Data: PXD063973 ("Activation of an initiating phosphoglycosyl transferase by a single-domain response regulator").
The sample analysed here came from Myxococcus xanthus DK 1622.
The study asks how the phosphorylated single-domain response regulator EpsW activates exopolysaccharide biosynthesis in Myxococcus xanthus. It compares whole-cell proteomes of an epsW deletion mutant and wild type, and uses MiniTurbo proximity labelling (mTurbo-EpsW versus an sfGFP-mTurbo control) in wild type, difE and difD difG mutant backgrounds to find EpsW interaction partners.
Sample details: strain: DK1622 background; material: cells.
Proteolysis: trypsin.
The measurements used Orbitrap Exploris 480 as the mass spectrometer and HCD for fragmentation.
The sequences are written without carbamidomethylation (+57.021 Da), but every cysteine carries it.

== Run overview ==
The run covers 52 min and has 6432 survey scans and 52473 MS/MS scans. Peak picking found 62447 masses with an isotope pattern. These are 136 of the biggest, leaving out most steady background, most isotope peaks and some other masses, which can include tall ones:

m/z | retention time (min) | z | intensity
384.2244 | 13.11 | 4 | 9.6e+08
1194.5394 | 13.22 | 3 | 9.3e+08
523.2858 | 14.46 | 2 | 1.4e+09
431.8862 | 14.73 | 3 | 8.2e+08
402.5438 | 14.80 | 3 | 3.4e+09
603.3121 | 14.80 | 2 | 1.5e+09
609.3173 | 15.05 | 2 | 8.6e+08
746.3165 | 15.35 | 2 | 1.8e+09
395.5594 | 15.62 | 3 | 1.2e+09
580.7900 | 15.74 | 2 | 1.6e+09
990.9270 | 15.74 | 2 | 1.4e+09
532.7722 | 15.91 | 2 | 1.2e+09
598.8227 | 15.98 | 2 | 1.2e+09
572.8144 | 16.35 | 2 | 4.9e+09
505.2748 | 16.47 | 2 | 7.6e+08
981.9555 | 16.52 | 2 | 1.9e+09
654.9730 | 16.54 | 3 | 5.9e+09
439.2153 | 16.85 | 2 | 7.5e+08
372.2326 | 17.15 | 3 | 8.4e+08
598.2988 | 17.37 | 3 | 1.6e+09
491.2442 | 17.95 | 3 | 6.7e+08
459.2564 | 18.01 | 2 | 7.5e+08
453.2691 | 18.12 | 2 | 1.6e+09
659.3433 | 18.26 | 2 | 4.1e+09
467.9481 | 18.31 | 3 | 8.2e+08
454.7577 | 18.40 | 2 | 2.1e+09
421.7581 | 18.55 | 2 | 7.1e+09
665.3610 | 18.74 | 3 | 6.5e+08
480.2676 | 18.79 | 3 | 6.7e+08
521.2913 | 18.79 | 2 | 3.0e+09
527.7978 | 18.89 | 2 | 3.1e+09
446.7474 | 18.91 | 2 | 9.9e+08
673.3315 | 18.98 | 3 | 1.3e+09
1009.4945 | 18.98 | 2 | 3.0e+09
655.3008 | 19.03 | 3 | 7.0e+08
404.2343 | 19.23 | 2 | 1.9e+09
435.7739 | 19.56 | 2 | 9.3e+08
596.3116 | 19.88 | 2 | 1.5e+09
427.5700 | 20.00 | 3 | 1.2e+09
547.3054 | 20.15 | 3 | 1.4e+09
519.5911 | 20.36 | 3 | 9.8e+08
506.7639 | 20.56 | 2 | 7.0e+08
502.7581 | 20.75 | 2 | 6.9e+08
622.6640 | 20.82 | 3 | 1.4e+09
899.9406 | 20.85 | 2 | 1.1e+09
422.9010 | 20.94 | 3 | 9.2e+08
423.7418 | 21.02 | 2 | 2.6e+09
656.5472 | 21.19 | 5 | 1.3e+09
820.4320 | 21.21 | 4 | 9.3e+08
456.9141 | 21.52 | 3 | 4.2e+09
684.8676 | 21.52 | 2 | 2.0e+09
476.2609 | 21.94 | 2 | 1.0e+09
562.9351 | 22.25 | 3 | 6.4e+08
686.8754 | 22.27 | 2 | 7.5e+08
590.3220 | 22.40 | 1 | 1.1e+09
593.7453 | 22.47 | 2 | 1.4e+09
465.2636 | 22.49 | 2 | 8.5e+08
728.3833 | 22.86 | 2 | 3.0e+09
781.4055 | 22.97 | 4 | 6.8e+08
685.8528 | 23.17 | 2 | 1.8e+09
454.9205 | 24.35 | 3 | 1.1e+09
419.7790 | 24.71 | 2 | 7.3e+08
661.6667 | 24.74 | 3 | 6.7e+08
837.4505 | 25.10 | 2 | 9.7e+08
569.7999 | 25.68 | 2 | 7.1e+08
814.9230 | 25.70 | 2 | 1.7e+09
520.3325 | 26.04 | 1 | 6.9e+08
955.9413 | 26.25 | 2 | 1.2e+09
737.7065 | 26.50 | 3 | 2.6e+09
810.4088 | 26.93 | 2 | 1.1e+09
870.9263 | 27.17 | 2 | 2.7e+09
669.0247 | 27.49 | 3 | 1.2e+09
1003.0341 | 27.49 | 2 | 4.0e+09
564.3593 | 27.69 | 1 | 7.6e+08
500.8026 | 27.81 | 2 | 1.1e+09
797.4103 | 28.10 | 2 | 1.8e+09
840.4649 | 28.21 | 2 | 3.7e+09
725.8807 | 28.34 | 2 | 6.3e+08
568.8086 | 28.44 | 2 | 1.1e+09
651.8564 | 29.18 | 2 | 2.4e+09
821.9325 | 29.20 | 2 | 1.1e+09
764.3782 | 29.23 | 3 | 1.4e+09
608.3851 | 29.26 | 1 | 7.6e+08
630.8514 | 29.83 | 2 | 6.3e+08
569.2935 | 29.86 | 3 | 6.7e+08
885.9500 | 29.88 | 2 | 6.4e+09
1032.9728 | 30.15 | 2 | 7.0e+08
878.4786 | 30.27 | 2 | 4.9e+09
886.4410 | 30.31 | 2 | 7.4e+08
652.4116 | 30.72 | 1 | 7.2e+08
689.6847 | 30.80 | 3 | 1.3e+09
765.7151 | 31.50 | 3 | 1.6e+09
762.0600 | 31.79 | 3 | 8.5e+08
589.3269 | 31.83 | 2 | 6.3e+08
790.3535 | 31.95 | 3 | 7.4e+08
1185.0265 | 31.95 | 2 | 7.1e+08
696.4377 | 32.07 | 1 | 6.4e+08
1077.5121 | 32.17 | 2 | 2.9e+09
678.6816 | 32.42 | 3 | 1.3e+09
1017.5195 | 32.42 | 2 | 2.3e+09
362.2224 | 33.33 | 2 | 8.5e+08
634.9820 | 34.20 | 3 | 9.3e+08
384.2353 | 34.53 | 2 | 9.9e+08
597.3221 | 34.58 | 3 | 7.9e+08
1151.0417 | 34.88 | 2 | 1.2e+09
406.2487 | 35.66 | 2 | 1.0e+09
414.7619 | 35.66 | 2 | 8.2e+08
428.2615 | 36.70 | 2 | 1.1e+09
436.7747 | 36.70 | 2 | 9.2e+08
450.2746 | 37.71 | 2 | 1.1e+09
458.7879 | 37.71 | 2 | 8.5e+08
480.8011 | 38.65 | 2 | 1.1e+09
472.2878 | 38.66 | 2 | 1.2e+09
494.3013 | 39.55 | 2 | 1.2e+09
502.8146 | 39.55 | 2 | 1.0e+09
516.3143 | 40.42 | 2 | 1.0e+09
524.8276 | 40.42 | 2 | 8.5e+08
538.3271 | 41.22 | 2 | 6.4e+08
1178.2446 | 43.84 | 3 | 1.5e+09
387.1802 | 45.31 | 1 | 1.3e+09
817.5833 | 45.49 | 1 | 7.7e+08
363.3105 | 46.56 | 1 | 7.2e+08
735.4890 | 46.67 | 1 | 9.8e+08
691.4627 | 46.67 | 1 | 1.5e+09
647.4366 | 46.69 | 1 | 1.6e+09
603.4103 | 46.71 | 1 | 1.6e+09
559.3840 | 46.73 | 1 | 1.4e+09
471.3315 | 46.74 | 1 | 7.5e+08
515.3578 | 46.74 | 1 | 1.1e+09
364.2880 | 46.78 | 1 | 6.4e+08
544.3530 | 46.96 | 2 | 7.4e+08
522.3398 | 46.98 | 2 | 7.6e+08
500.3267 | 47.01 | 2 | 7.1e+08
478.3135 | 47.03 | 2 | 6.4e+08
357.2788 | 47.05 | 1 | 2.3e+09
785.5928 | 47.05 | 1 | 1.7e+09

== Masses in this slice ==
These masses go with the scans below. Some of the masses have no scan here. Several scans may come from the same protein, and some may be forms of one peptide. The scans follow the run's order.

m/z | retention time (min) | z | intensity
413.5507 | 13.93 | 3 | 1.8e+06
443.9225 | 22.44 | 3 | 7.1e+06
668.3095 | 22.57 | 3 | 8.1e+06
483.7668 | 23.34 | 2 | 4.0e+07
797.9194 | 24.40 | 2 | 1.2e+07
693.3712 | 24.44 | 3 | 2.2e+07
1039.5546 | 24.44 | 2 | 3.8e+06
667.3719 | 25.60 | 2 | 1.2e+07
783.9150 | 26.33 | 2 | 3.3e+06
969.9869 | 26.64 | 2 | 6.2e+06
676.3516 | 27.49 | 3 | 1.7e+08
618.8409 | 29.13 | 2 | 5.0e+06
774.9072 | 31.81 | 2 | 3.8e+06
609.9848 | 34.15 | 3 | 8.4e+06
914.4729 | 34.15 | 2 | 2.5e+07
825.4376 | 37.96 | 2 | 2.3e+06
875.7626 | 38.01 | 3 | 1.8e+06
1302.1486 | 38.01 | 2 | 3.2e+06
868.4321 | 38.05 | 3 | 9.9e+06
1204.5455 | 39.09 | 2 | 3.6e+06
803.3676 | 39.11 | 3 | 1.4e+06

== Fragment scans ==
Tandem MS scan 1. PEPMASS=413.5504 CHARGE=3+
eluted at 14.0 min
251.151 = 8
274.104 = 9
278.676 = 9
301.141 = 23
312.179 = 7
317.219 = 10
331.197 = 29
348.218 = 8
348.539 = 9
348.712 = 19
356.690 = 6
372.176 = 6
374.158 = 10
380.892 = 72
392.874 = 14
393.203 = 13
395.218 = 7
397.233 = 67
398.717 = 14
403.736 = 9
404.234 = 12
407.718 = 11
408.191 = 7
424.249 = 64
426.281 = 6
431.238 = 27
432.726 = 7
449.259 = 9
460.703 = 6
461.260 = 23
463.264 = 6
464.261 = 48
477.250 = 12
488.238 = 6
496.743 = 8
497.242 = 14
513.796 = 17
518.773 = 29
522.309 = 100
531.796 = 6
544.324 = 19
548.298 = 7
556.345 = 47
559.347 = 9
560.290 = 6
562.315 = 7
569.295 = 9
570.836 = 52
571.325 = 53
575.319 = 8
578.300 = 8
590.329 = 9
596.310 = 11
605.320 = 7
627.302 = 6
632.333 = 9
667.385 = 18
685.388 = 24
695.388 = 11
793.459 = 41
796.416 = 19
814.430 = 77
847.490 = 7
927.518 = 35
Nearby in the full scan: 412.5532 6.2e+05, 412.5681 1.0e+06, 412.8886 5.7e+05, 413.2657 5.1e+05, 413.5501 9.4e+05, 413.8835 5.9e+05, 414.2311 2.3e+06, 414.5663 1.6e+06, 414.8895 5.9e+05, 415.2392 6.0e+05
Candidate: TTDGAPHEILGK
Confidence in the match: 99%
Not ruled out: none close
Peak identities:
y3	317.219
y6^2+	348.712
y7^2+	397.233
y9^2+	461.260
y10^2+	518.773
y5	559.347
y11-H2O^2+	560.290
y11^2+	569.295
y7	793.459
Probable second peptide in the scan: VDVIEEPKPSK, 3+, precursor 414.23. Ions: y3 331.197, y5 556.345, y6 685.388, y7 814.430, y8 927.518

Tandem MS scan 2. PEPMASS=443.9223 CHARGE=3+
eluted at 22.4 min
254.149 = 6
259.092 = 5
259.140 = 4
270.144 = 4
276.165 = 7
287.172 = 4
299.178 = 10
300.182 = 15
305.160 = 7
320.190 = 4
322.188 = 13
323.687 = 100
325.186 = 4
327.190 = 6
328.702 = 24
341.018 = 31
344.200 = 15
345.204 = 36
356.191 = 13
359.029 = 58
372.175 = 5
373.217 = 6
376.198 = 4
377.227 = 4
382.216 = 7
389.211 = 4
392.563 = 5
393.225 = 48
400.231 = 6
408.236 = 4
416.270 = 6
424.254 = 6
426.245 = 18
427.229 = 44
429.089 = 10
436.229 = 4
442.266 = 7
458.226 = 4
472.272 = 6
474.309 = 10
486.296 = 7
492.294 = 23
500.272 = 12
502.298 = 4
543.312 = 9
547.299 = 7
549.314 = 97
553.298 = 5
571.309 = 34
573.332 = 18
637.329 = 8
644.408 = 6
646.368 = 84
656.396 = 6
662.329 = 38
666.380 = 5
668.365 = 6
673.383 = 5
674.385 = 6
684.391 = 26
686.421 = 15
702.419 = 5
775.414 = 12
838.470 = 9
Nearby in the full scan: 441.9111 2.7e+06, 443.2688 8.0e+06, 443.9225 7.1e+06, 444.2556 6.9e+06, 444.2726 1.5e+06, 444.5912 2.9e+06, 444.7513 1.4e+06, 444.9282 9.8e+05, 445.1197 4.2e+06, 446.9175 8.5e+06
Candidate: LAKEELPGVAFR
Confidence in the match: 99%
Not ruled out: none close
Peak identities:
internal-PGV	254.149
internal-EE	259.092
y2-NH3	305.160
y2	322.188
y6^2+	323.687
internal-PGVA	325.186
internal-EEL	372.175
y3-NH3	376.198
y3	393.225
b4-H2O	424.254
b4	442.266
internal-AKEE	458.226
y4	492.294
y9-H2O^2+	500.272
a5	543.312
y5	549.314
b5-H2O	553.298
b5	571.309
y6	646.368
a6	656.396
b6-H2O	666.380
b6	684.391
b8	838.470

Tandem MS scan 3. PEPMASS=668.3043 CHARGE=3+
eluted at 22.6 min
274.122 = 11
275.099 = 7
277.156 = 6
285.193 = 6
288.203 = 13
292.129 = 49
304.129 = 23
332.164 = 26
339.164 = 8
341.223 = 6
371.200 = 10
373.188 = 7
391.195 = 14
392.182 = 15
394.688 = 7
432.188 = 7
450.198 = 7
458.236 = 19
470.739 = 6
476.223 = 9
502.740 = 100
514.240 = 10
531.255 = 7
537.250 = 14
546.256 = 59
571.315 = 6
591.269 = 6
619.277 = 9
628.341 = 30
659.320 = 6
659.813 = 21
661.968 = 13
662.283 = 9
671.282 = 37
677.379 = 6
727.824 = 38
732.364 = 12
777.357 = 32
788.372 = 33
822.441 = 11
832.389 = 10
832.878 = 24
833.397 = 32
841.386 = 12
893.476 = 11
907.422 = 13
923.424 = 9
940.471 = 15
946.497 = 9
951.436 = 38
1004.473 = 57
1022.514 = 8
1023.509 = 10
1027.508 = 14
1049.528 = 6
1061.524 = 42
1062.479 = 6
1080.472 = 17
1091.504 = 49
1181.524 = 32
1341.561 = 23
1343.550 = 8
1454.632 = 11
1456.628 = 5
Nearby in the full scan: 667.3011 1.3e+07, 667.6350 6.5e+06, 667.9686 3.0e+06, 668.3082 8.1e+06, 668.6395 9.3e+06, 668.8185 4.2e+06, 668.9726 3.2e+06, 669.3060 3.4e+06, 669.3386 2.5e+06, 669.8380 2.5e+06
Candidate: GTYQVLCTEYCGLSHSK
Confidence in the match: 99%
Not ruled out: none close
Peak identities:
y5-H2O^2+	277.156
b3-H2O	304.129
y3	371.200
internal-VLC	373.188
internal-YQV	391.195
y7^2+	394.688
b4-H2O	432.188
b4	450.198
y4	458.236
y8^2+	476.223
b5-H2O	531.255
y5	571.315
y10^2+	591.269
y6	628.341
y11-H2O^2+	662.283
y11^2+	671.282
y12^2+	727.824
y13^2+	777.357
y7	788.372
y14-H2O^2+	832.389
y14-NH3^2+	832.878
y14^2+	841.386
b8	923.424
y8	951.436
y9	1080.472
y10	1181.524
y11	1341.561
y12	1454.632

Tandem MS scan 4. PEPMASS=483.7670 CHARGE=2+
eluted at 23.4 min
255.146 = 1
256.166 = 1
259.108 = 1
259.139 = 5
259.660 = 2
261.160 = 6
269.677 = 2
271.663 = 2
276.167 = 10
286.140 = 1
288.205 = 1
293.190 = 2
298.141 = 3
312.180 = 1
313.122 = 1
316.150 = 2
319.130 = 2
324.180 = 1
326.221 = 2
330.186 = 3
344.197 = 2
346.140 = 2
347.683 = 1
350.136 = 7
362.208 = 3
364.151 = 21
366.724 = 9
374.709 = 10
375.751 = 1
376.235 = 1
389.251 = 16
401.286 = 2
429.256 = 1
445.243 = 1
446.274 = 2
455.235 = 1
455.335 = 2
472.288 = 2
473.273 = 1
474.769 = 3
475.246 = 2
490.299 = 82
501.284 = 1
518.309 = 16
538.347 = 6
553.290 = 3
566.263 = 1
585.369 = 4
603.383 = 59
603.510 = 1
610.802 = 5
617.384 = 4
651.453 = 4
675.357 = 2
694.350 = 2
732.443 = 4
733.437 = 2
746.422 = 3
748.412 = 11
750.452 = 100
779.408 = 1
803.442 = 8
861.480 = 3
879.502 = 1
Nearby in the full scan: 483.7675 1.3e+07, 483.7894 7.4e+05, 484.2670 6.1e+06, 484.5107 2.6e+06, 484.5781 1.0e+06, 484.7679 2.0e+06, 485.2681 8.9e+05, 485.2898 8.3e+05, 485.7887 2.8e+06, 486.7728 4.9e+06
Candidate: SEFLTITR
Confidence in the match: 99%
Not ruled out: none close
Peak identities:
y2-NH3	259.139
internal-FL	261.160
y2	276.167
y5-H2O^2+	293.190
internal-FLT-H2O	344.197
b3-H2O	346.140
internal-FLT	362.208
b3	364.151
y6-H2O^2+	366.724
y3	389.251
y4-H2O	472.288
y4-NH3	473.273
y4	490.299
y5-H2O	585.369
y5	603.383
y6-H2O	732.443
y6	750.452
y7-H2O	861.480
y7	879.502

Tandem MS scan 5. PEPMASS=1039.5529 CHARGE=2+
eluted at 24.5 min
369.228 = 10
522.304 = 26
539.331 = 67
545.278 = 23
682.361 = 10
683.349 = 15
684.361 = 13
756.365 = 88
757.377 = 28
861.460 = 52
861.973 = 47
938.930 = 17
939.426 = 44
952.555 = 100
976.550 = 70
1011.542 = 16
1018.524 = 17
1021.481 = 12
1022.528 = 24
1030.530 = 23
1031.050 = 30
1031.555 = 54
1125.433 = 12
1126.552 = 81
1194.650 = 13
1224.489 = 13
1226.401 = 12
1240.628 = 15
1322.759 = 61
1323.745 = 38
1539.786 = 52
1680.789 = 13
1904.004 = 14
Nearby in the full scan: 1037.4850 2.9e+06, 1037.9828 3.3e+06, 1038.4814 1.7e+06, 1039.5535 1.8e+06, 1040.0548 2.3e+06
Candidate: LQDRQDALADNSLVPPVAR
Confidence in the match: 90%
Not ruled out: none close
Peak identities:
y5-NH3	522.304
y5	539.331
b6	756.365
y16^2+	861.460
y9	952.555
b9	1011.542
parent-H2O^2+	1030.530
parent-NH3^2+	1031.050
parent-NH3^2+ M+1	1031.555
b10	1126.552
y13	1322.759
b14	1539.786
b18	1904.004

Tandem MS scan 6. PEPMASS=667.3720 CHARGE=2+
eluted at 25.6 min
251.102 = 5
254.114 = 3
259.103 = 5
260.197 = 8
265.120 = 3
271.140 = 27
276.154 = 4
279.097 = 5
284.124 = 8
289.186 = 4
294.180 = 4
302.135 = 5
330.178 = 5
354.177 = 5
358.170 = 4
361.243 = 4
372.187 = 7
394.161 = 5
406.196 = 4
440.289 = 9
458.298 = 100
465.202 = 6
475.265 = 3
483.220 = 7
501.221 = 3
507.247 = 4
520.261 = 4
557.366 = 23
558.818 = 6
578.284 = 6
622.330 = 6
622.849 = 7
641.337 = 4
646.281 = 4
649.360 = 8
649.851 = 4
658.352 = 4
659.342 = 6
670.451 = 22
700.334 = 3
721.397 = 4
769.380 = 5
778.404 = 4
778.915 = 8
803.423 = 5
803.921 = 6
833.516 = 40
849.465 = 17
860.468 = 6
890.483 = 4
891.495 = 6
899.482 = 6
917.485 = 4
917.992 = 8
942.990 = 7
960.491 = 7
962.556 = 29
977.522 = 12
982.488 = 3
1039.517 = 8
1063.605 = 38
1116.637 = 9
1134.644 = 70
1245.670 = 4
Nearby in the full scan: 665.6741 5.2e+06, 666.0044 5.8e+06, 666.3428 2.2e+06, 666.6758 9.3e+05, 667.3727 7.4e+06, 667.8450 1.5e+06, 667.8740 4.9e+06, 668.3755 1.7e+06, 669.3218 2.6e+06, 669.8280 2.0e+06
Candidate: AQATEYIVPTLK
Confidence in the match: 99%
Not ruled out: none close
Peak identities:
b3-NH3	254.114
y2	260.197
b3	271.140
internal-ATE-H2O	284.124
internal-ATE	302.135
b4-H2O	354.177
y3	361.243
b4	372.187
internal-TEY	394.161
internal-EYI	406.196
y4-H2O	440.289
y4	458.298
b5-H2O	483.220
internal-TEYI	507.247
y5	557.366
y10-H2O^2+	558.818
y11-H2O^2+	622.849
b6-H2O	646.281
y6	670.451
y7	833.516
y8	962.556
y9	1063.605
y10-H2O	1116.637
y10	1134.644
y11-NH3	1245.670

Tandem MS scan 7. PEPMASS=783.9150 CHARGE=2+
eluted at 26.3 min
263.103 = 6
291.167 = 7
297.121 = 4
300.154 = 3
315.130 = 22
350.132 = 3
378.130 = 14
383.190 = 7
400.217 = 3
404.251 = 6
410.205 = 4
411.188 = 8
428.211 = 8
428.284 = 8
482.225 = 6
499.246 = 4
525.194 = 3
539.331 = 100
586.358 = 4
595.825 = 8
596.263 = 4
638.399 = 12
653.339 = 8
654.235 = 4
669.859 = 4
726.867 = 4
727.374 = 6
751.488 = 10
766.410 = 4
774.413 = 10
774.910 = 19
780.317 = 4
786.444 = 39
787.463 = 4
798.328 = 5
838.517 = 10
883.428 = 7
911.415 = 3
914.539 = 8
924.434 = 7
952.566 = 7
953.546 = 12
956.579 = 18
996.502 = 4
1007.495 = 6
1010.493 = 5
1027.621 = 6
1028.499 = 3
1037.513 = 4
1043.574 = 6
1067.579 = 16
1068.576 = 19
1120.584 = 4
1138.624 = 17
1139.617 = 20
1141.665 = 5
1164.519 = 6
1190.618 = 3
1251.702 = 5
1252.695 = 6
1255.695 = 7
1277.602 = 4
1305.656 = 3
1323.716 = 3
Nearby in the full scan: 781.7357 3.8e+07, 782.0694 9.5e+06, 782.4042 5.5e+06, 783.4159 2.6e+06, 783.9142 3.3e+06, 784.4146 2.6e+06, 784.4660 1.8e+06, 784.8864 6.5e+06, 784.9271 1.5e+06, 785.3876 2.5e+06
Candidate: QDALADN[+0.9840]SLVPPVAR
Confidence in the match: 65%
Not ruled out: QDALADNSLVPPVAR at M+1 (confidence 25%)
A deamidated peptide is hard to tell from a heavier isotope of the unmodified one.
Peak identities (top candidate):
b3-H2O	297.121
internal-DAL	300.154
b3	315.130
a4	400.217
b4-H2O	410.205
b4-NH3	411.188
b4	428.211
b5-NH3	482.225
b5	499.246
y5	539.331
b6-H2O	596.263
y6	638.399
y7	751.488
parent-H2O^2+	774.910
b8-H2O	798.328
y8	838.517
b9-H2O	911.415
y9	953.546
b10-H2O	1010.493
b10	1028.499
y10	1068.576
y11	1139.617
y12	1252.695
y13	1323.716

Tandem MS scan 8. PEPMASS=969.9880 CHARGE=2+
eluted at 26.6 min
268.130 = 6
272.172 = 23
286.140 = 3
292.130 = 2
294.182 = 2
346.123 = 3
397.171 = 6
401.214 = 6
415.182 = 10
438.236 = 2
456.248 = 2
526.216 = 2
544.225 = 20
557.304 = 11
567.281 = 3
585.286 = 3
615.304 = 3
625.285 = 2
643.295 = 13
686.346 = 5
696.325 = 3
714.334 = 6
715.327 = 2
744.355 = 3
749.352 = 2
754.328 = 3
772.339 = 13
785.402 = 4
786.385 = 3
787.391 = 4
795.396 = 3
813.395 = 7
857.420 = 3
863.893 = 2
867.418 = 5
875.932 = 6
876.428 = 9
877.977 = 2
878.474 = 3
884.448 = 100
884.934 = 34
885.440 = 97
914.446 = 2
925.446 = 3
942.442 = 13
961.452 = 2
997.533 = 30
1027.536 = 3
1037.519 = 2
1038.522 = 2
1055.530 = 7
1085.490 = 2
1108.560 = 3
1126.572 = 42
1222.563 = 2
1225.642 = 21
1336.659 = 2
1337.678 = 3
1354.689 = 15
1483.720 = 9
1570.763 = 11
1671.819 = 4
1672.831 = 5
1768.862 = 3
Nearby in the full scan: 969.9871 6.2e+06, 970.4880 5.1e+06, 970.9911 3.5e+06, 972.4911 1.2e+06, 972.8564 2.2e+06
Candidate: GLPTSEEVELPTEGVEPR
Confidence in the match: 99%
Not ruled out: none close
Peak identities:
internal-PTS-H2O	268.130
y2	272.172
internal-PTS	286.140
internal-SEE	346.123
y3	401.214
internal-PTSE	415.182
b5-H2O	438.236
b5	456.248
internal-PTSEE	544.225
y5	557.304
b6-H2O	567.281
b6	585.286
internal-PTSEEV	643.295
y6	686.346
b7-H2O	696.325
b7	714.334
a8	785.402
y7	787.391
b8-H2O	795.396
b8	813.395
y8-NH3	867.418
y16-H2O^2+	875.932
y16-NH3^2+	876.428
y8	884.448
y16^2+	884.934
a9	914.446
b9	942.442
y9	997.533
a10	1027.536
b10-H2O	1037.519
b10-H2O M+1	1038.522
b10	1055.530
y10-H2O	1108.560
y10	1126.572
y11	1225.642
y12	1354.689
y13	1483.720
y14	1570.763
y15	1671.819
y15 M+1	1672.831
y16	1768.862

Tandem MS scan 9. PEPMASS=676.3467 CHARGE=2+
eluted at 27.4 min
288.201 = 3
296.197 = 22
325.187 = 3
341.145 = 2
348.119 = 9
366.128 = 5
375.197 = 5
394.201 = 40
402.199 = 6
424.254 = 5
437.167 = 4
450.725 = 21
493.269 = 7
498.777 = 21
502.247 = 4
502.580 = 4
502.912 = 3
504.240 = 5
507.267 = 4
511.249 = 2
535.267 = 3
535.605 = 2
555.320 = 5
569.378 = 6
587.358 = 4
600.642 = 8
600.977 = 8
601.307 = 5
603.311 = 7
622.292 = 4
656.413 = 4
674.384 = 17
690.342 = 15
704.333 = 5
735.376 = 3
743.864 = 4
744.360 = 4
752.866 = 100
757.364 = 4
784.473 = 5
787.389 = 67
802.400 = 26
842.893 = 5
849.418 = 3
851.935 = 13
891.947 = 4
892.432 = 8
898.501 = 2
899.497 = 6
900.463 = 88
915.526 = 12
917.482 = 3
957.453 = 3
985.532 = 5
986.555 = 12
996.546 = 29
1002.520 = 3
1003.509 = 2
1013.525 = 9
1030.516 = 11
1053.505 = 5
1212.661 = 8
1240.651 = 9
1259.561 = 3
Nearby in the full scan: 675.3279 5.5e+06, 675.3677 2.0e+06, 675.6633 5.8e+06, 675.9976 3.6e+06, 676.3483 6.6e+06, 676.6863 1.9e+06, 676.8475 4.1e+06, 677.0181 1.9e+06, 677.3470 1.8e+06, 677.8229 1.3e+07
Candidate: DSYAQLSAEVLR
Confidence in the match: 90%
Not ruled out: none close
Peak identities:
y2	288.201
b3-H2O	348.119
b3	366.128
b4	437.167
y5	587.358
y6	674.384
y8-NH3	898.501
y8	915.526
y9	986.555

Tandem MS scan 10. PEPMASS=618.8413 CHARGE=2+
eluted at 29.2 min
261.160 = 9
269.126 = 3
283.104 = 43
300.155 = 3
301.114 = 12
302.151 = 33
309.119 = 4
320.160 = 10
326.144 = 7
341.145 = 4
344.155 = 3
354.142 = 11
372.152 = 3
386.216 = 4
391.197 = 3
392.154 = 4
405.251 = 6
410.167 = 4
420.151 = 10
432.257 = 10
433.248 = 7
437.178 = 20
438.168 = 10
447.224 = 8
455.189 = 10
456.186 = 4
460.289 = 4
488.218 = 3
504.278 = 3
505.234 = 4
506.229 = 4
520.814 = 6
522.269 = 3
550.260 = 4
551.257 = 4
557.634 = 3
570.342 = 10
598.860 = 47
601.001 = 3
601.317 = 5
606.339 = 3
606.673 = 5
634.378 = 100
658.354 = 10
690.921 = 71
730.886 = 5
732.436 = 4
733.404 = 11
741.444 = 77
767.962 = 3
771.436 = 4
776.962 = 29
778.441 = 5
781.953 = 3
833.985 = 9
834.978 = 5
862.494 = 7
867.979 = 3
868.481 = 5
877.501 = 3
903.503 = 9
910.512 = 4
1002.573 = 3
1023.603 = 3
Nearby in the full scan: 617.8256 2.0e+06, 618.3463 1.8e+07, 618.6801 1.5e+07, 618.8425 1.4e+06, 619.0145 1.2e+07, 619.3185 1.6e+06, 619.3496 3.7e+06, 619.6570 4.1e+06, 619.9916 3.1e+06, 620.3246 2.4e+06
Candidate: SFVGLYALPNR
Confidence in the match: 90%
Not ruled out: none close
Peak identities:
y3	386.216
b4	391.197
b5	504.278
y5	570.342
y6	733.404
y8	903.503
y9	1002.573
Probable second peptide in the scan: EGNATIAGVIRLPESGLR, 3+, precursor 618.35. Ions: b3 301.114, b4 372.152, y4 432.257, y6 658.354, y7 771.436

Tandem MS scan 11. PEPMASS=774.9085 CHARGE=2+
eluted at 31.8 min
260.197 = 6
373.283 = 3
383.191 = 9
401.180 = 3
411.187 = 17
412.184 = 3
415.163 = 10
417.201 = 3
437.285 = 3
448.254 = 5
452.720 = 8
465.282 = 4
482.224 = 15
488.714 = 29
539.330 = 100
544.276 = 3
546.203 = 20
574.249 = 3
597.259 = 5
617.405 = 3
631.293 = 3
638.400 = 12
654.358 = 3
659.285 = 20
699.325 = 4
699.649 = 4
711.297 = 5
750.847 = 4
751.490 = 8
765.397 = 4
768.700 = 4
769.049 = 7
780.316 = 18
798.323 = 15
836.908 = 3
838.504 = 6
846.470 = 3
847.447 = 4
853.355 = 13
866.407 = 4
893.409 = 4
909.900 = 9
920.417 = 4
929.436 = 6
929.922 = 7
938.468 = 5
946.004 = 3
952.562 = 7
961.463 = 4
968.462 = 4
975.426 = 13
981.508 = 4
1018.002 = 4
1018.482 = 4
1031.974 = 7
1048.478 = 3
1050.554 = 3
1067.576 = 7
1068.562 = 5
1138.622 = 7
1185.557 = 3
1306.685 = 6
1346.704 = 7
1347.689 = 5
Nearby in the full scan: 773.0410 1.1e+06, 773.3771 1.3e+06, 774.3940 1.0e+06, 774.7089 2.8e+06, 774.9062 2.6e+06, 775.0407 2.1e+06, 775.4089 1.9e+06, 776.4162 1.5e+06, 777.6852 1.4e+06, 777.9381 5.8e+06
Compared with scan 5, the neutral mass is about 529.29 Da lighter. Recurring here: scan 5's y5 and y9. Shifted by that mass: that scan's b10 to 597.259 (b6 here).
Candidate: [-17.0265]-QDALADNSLVPPVAR
Confidence in the match: 90%
Not ruled out: none close
Peak identities:
a4	383.191
b4	411.187
b5	482.224
y5	539.330
b6	597.259
y6	638.400
b7	711.297
y7	751.490
b8-H2O	780.316
b8	798.323
y8	838.504
b9-H2O	893.409
y9	952.562
y10-NH3	1050.554
y10	1067.576
y11	1138.622

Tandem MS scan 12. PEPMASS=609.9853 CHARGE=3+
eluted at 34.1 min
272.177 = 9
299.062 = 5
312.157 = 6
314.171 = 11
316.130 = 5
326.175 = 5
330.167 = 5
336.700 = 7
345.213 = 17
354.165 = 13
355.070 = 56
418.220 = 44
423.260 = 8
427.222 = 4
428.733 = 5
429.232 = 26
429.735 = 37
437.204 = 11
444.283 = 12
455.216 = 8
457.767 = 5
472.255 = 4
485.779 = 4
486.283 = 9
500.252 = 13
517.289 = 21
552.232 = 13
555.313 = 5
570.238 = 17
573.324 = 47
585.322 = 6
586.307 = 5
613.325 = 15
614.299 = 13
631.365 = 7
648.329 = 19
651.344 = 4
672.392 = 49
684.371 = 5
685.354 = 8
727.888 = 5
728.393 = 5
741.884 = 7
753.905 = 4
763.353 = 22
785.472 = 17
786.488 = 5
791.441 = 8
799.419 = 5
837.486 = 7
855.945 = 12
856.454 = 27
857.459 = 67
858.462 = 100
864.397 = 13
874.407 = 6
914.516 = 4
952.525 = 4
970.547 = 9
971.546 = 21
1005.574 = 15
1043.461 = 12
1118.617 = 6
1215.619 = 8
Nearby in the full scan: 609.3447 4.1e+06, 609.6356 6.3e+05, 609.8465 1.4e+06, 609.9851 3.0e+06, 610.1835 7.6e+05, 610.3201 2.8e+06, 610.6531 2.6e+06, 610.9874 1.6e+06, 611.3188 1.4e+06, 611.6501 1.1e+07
Candidate: ALEWIADDELVEVTPK
Confidence in the match: 99%
Not ruled out: none close
Peak identities:
internal-EVT-H2O	312.157
b3	314.171
internal-EVT	330.167
y6^2+	336.700
y3	345.213
internal-EVTP	427.222
internal-VEVT	429.232
y4	444.283
y8^2+	457.767
a4	472.255
b4	500.252
y5-H2O	555.313
y5	573.324
y15^3+	586.307
b5	613.325
y6	672.392
b6	684.371
y7	785.472
y8	914.516
b9	1043.461
y11	1215.619

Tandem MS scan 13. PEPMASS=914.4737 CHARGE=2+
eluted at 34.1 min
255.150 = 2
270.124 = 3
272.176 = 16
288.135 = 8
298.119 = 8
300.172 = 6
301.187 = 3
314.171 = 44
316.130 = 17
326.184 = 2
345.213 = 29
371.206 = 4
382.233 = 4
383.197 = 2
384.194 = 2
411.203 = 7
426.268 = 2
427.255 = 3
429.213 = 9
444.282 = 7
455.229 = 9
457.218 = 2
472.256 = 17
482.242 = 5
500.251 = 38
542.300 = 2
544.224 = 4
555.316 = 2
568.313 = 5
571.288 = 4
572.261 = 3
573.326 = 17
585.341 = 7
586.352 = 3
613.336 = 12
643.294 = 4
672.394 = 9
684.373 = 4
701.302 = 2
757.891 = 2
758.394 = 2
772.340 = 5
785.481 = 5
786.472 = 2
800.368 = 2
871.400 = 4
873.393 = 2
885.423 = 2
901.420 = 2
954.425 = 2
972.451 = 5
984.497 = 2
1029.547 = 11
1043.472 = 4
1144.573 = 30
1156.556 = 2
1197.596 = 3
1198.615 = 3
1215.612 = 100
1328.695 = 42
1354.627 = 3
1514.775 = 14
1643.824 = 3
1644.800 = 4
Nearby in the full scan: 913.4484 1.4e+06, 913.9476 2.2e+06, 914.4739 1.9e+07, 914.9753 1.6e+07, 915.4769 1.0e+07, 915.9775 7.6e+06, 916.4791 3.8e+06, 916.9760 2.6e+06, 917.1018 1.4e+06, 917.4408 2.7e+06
Same neutral mass as scan 12, in a different charge state and at about the same time. Recurring here: that scan's b6, b9, y3, y4, y5, y6, y7 and y11.
Candidate: ALEWIADDELVEVTPK
Confidence in the match: 99%
Not ruled out: none close
Peak identities:
internal-WI-CO	272.176
internal-EW-CO	288.135
internal-EW-H2O	298.119
internal-WI	300.172
b3	314.171
internal-EW	316.130
y3	345.213
internal-WIA	371.206
internal-LEW-H2O	411.203
y4-H2O	426.268
y4-NH3	427.255
internal-LEW	429.213
y4	444.282
a4	472.256
b4-H2O	482.242
b4	500.251
internal-LEWI	542.300
y5-H2O	555.316
y5	573.326
a5	585.341
b5	613.336
y6	672.394
b6	684.373
y13^2+	757.891
y13^2+ M+1	758.394
y7	785.481
y9	1029.547
b9	1043.472
y10	1144.573
b10	1156.556
y11-H2O	1197.596
y11	1215.612
y12	1328.695
y13	1514.775
y14	1643.824

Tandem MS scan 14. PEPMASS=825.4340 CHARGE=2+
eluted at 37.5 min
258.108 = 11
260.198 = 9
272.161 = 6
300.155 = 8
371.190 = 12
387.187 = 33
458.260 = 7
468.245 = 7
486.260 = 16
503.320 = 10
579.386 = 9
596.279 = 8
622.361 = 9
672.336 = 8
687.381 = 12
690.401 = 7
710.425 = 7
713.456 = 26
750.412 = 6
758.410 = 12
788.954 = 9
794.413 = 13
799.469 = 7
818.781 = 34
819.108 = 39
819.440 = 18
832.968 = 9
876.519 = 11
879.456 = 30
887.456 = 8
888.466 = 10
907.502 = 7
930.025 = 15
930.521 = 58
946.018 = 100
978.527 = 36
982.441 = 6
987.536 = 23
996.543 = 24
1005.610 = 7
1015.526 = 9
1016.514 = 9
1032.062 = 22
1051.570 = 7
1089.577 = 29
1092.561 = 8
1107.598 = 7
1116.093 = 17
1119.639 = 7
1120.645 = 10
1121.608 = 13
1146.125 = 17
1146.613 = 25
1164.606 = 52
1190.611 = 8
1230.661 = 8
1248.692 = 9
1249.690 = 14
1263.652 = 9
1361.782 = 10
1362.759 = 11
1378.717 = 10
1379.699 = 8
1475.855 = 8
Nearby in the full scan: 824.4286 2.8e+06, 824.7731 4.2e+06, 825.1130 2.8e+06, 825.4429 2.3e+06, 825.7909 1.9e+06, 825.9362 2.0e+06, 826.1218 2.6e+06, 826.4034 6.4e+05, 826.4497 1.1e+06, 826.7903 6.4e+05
Candidate: TGLDVWVEQGFSALK
Confidence in the match: 99%
Not ruled out: none close
Peak identities:
y2	260.198
b3	272.161
b4	387.187
a5	458.260
b5-H2O	468.245
b5	486.260
y6	622.361
b6	672.336
y7	750.412
y8	879.456
y9	978.527
y10-H2O	1146.613
y10	1164.606
y12	1378.717
Probable second peptide in the scan: QIEQNPWTLLEDKYPIGSVIK, 3+, precursor 824.44. Ions: b3 371.190, y5 503.320, y7 713.456, y8 876.519, y10 1119.639, y11 1248.692

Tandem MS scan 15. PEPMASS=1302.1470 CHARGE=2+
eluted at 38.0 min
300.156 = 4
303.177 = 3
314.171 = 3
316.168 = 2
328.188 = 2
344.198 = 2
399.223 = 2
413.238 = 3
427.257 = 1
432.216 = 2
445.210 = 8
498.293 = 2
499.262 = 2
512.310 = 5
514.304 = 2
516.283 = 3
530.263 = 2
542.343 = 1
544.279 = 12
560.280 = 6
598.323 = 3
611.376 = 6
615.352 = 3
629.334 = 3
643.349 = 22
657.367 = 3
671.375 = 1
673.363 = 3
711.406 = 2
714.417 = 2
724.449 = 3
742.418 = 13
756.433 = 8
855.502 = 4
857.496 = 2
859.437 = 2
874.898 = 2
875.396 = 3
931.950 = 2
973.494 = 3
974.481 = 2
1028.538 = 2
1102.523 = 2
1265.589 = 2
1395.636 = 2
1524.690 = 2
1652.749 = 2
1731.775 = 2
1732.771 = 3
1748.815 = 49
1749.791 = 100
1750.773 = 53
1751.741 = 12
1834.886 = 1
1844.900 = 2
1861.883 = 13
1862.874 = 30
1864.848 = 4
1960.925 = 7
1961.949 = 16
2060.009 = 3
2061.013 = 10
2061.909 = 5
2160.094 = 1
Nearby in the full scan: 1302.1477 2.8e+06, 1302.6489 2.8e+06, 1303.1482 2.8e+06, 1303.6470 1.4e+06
Candidate: MLAEVVVLPQEEYENWIQEQR
Confidence in the match: 99%
Not ruled out: none close
Peak identities:
internal-AEV	300.156
y2	303.177
internal-LAE	314.171
b3	316.168
internal-EVV	328.188
internal-AEVV	399.223
internal-LAEV	413.238
internal-EVVV	427.257
y3	432.216
b4	445.210
a5	516.283
b5	544.279
y4	560.280
a6	615.352
b6	643.349
y5	673.363
a7	714.417
b7	742.418
b8	855.502
y6	859.437
y13^2+	874.898
y13^2+ M+1	875.396
y7	973.494
y8	1102.523
y9	1265.589
y13-NH3	1731.775
y13-NH3 M+1	1732.771
y14	1861.883
y15	1960.925
y16	2060.009

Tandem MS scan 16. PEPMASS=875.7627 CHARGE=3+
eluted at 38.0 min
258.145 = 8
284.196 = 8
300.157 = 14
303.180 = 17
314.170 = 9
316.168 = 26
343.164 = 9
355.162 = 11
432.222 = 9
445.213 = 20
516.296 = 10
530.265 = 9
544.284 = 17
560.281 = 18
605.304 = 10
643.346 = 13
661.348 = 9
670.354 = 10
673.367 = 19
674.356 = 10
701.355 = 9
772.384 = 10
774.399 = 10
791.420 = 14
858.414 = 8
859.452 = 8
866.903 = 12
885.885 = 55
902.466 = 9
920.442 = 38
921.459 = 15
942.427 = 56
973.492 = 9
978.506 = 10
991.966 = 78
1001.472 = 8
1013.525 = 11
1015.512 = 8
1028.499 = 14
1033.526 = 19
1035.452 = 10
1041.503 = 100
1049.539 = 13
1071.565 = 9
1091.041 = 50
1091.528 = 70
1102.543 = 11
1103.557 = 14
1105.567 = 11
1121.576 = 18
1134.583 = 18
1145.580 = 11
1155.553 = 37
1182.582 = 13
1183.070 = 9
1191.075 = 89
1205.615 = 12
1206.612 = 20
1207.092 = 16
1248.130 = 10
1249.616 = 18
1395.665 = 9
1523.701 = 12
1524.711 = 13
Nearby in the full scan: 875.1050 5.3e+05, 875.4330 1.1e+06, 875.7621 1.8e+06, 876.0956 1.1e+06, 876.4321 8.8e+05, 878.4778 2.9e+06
Relative to scan 15, the neutral mass is about 21.99 Da heavier. Shared peaks include that scan's b6, y2, y3, y4, y5, y6, y7 and y8. Shifted by that mass, divided by the ion's charge: scan 15's y13^2+ to 885.885.
Candidate: MLAEVVVLPQEEYENWIQEQR with a sodium ion in place of a proton (+21.982 Da) (unlocalised)
Confidence in the match: 90%
Not ruled out: none close
Peak identities:
internal-AEV	300.157
y2	303.180
internal-LAE	314.170
b3	316.168
y3	432.222
b4	445.213
b5	544.284
y4	560.281
b6	643.346
y5	673.367
y6	859.452
y13^2+	885.885
y14^2+	942.427
y7	973.492
y15^2+	991.966
y16^2+	1041.503
y17^2+	1091.041
y8	1102.543
y18^2+	1155.553
y19-NH3^2+	1182.582
y19^2+	1191.075

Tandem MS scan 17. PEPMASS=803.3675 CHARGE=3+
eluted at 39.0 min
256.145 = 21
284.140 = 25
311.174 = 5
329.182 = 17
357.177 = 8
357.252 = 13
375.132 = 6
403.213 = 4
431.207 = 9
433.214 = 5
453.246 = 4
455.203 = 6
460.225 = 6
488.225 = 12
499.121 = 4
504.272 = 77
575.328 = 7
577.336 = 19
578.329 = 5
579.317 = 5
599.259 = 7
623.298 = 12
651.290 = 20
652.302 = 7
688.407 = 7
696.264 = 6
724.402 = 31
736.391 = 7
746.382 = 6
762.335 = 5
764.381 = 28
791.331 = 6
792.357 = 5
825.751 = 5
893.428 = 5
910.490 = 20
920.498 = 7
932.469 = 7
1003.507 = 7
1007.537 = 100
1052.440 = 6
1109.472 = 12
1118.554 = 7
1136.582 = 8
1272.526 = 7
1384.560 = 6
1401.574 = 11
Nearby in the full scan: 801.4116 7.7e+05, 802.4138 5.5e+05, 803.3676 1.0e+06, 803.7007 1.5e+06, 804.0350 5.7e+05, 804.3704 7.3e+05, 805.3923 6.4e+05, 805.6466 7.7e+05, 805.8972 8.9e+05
Candidate: GEGIMSSQFDGYEPWFGYIPK
Confidence in the match: 99%
Not ruled out: none close
Peak identities:
internal-PW-CO	256.145
internal-PW	284.140
a4	329.182
b4	357.177
y3	357.252
internal-PWF	431.207
a5	460.225
b5	488.225
y8^2+	504.272
y5	577.336
y6	724.402
internal-PWFGYI	764.381
y7	910.490
y8	1007.537
b10	1052.440
b11	1109.472
y9-H2O	1118.554
y9	1136.582
b12	1272.526
b13-NH3	1384.560
b13	1401.574

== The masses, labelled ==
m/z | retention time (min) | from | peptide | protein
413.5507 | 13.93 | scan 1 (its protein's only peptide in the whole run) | TTDGAPHEILGK | Lipoprotein (Q1D0C9) (rests on one peptide)
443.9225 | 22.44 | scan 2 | LAKEELPGVAFR | DUF1343 domain-containing protein (Q1D4R1)
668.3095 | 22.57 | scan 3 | GTYQVLCTEYCGLSHSK | coxB
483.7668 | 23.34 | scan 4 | SEFLTITR | typA
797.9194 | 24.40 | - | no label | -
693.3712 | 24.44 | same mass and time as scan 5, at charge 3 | LQDRQDALADNSLVPPVAR | coxB
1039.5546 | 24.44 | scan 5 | LQDRQDALADNSLVPPVAR | coxB
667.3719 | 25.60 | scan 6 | AQATEYIVPTLK | coxB
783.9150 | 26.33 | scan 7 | QDALADN[+0.9840]SLVPPVAR (uncertain) | coxB
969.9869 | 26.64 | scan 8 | GLPTSEEVELPTEGVEPR | Conserved domain protein (Q1D1I9)
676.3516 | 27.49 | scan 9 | DSYAQLSAEVLR | Conserved domain protein (Q1D1I9)
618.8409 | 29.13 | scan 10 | SFVGLYALPNR | DUF1343 domain-containing protein (Q1D4R1)
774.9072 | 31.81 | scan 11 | [-17.0265]-QDALADNSLVPPVAR | coxB
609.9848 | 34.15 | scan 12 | ALEWIADDELVEVTPK | typA
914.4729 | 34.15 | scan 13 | ALEWIADDELVEVTPK | typA
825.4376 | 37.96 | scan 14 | TGLDVWVEQGFSALK | DUF1343 domain-containing protein (Q1D4R1)
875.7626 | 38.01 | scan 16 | MLAEVVVLPQEEYENWIQEQR with a sodium ion in place of a proton (+21.982 Da) (unlocalised) | coxB
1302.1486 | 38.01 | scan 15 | MLAEVVVLPQEEYENWIQEQR | coxB
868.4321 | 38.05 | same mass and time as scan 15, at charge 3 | MLAEVVVLPQEEYENWIQEQR | coxB
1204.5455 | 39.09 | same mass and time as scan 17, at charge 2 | GEGIMSSQFDGYEPWFGYIPK | typA
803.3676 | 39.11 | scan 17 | GEGIMSSQFDGYEPWFGYIPK | typA

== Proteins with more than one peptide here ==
- Scans 2, 10 and 14: 3 peptides of DUF1343 domain-containing protein (MXAN_4187, Q1D4R1). These scans cover residues 19-33, 178-188 and 285-296 of its 406 residues.
- Scans 3, 5, 6, 7, 11, 15 and 16: 5 peptides of cytochrome-c oxidase (coxB, Q1CZF2). These scans cover residues 57-68, 176-213 and 217-235 of its 348 residues.
- Scans 4, 12, 13 and 17: 3 peptides of Large ribosomal subunit assembly factor BipA (typA, Q1D6Z7). These scans cover residues 455-483 and 569-584 of its 615 residues.
- Scans 8 and 9: 2 peptides of Conserved domain protein (MXAN_5334, Q1D1I9). These scans cover residues 25-42 and 107-118 of its 254 residues.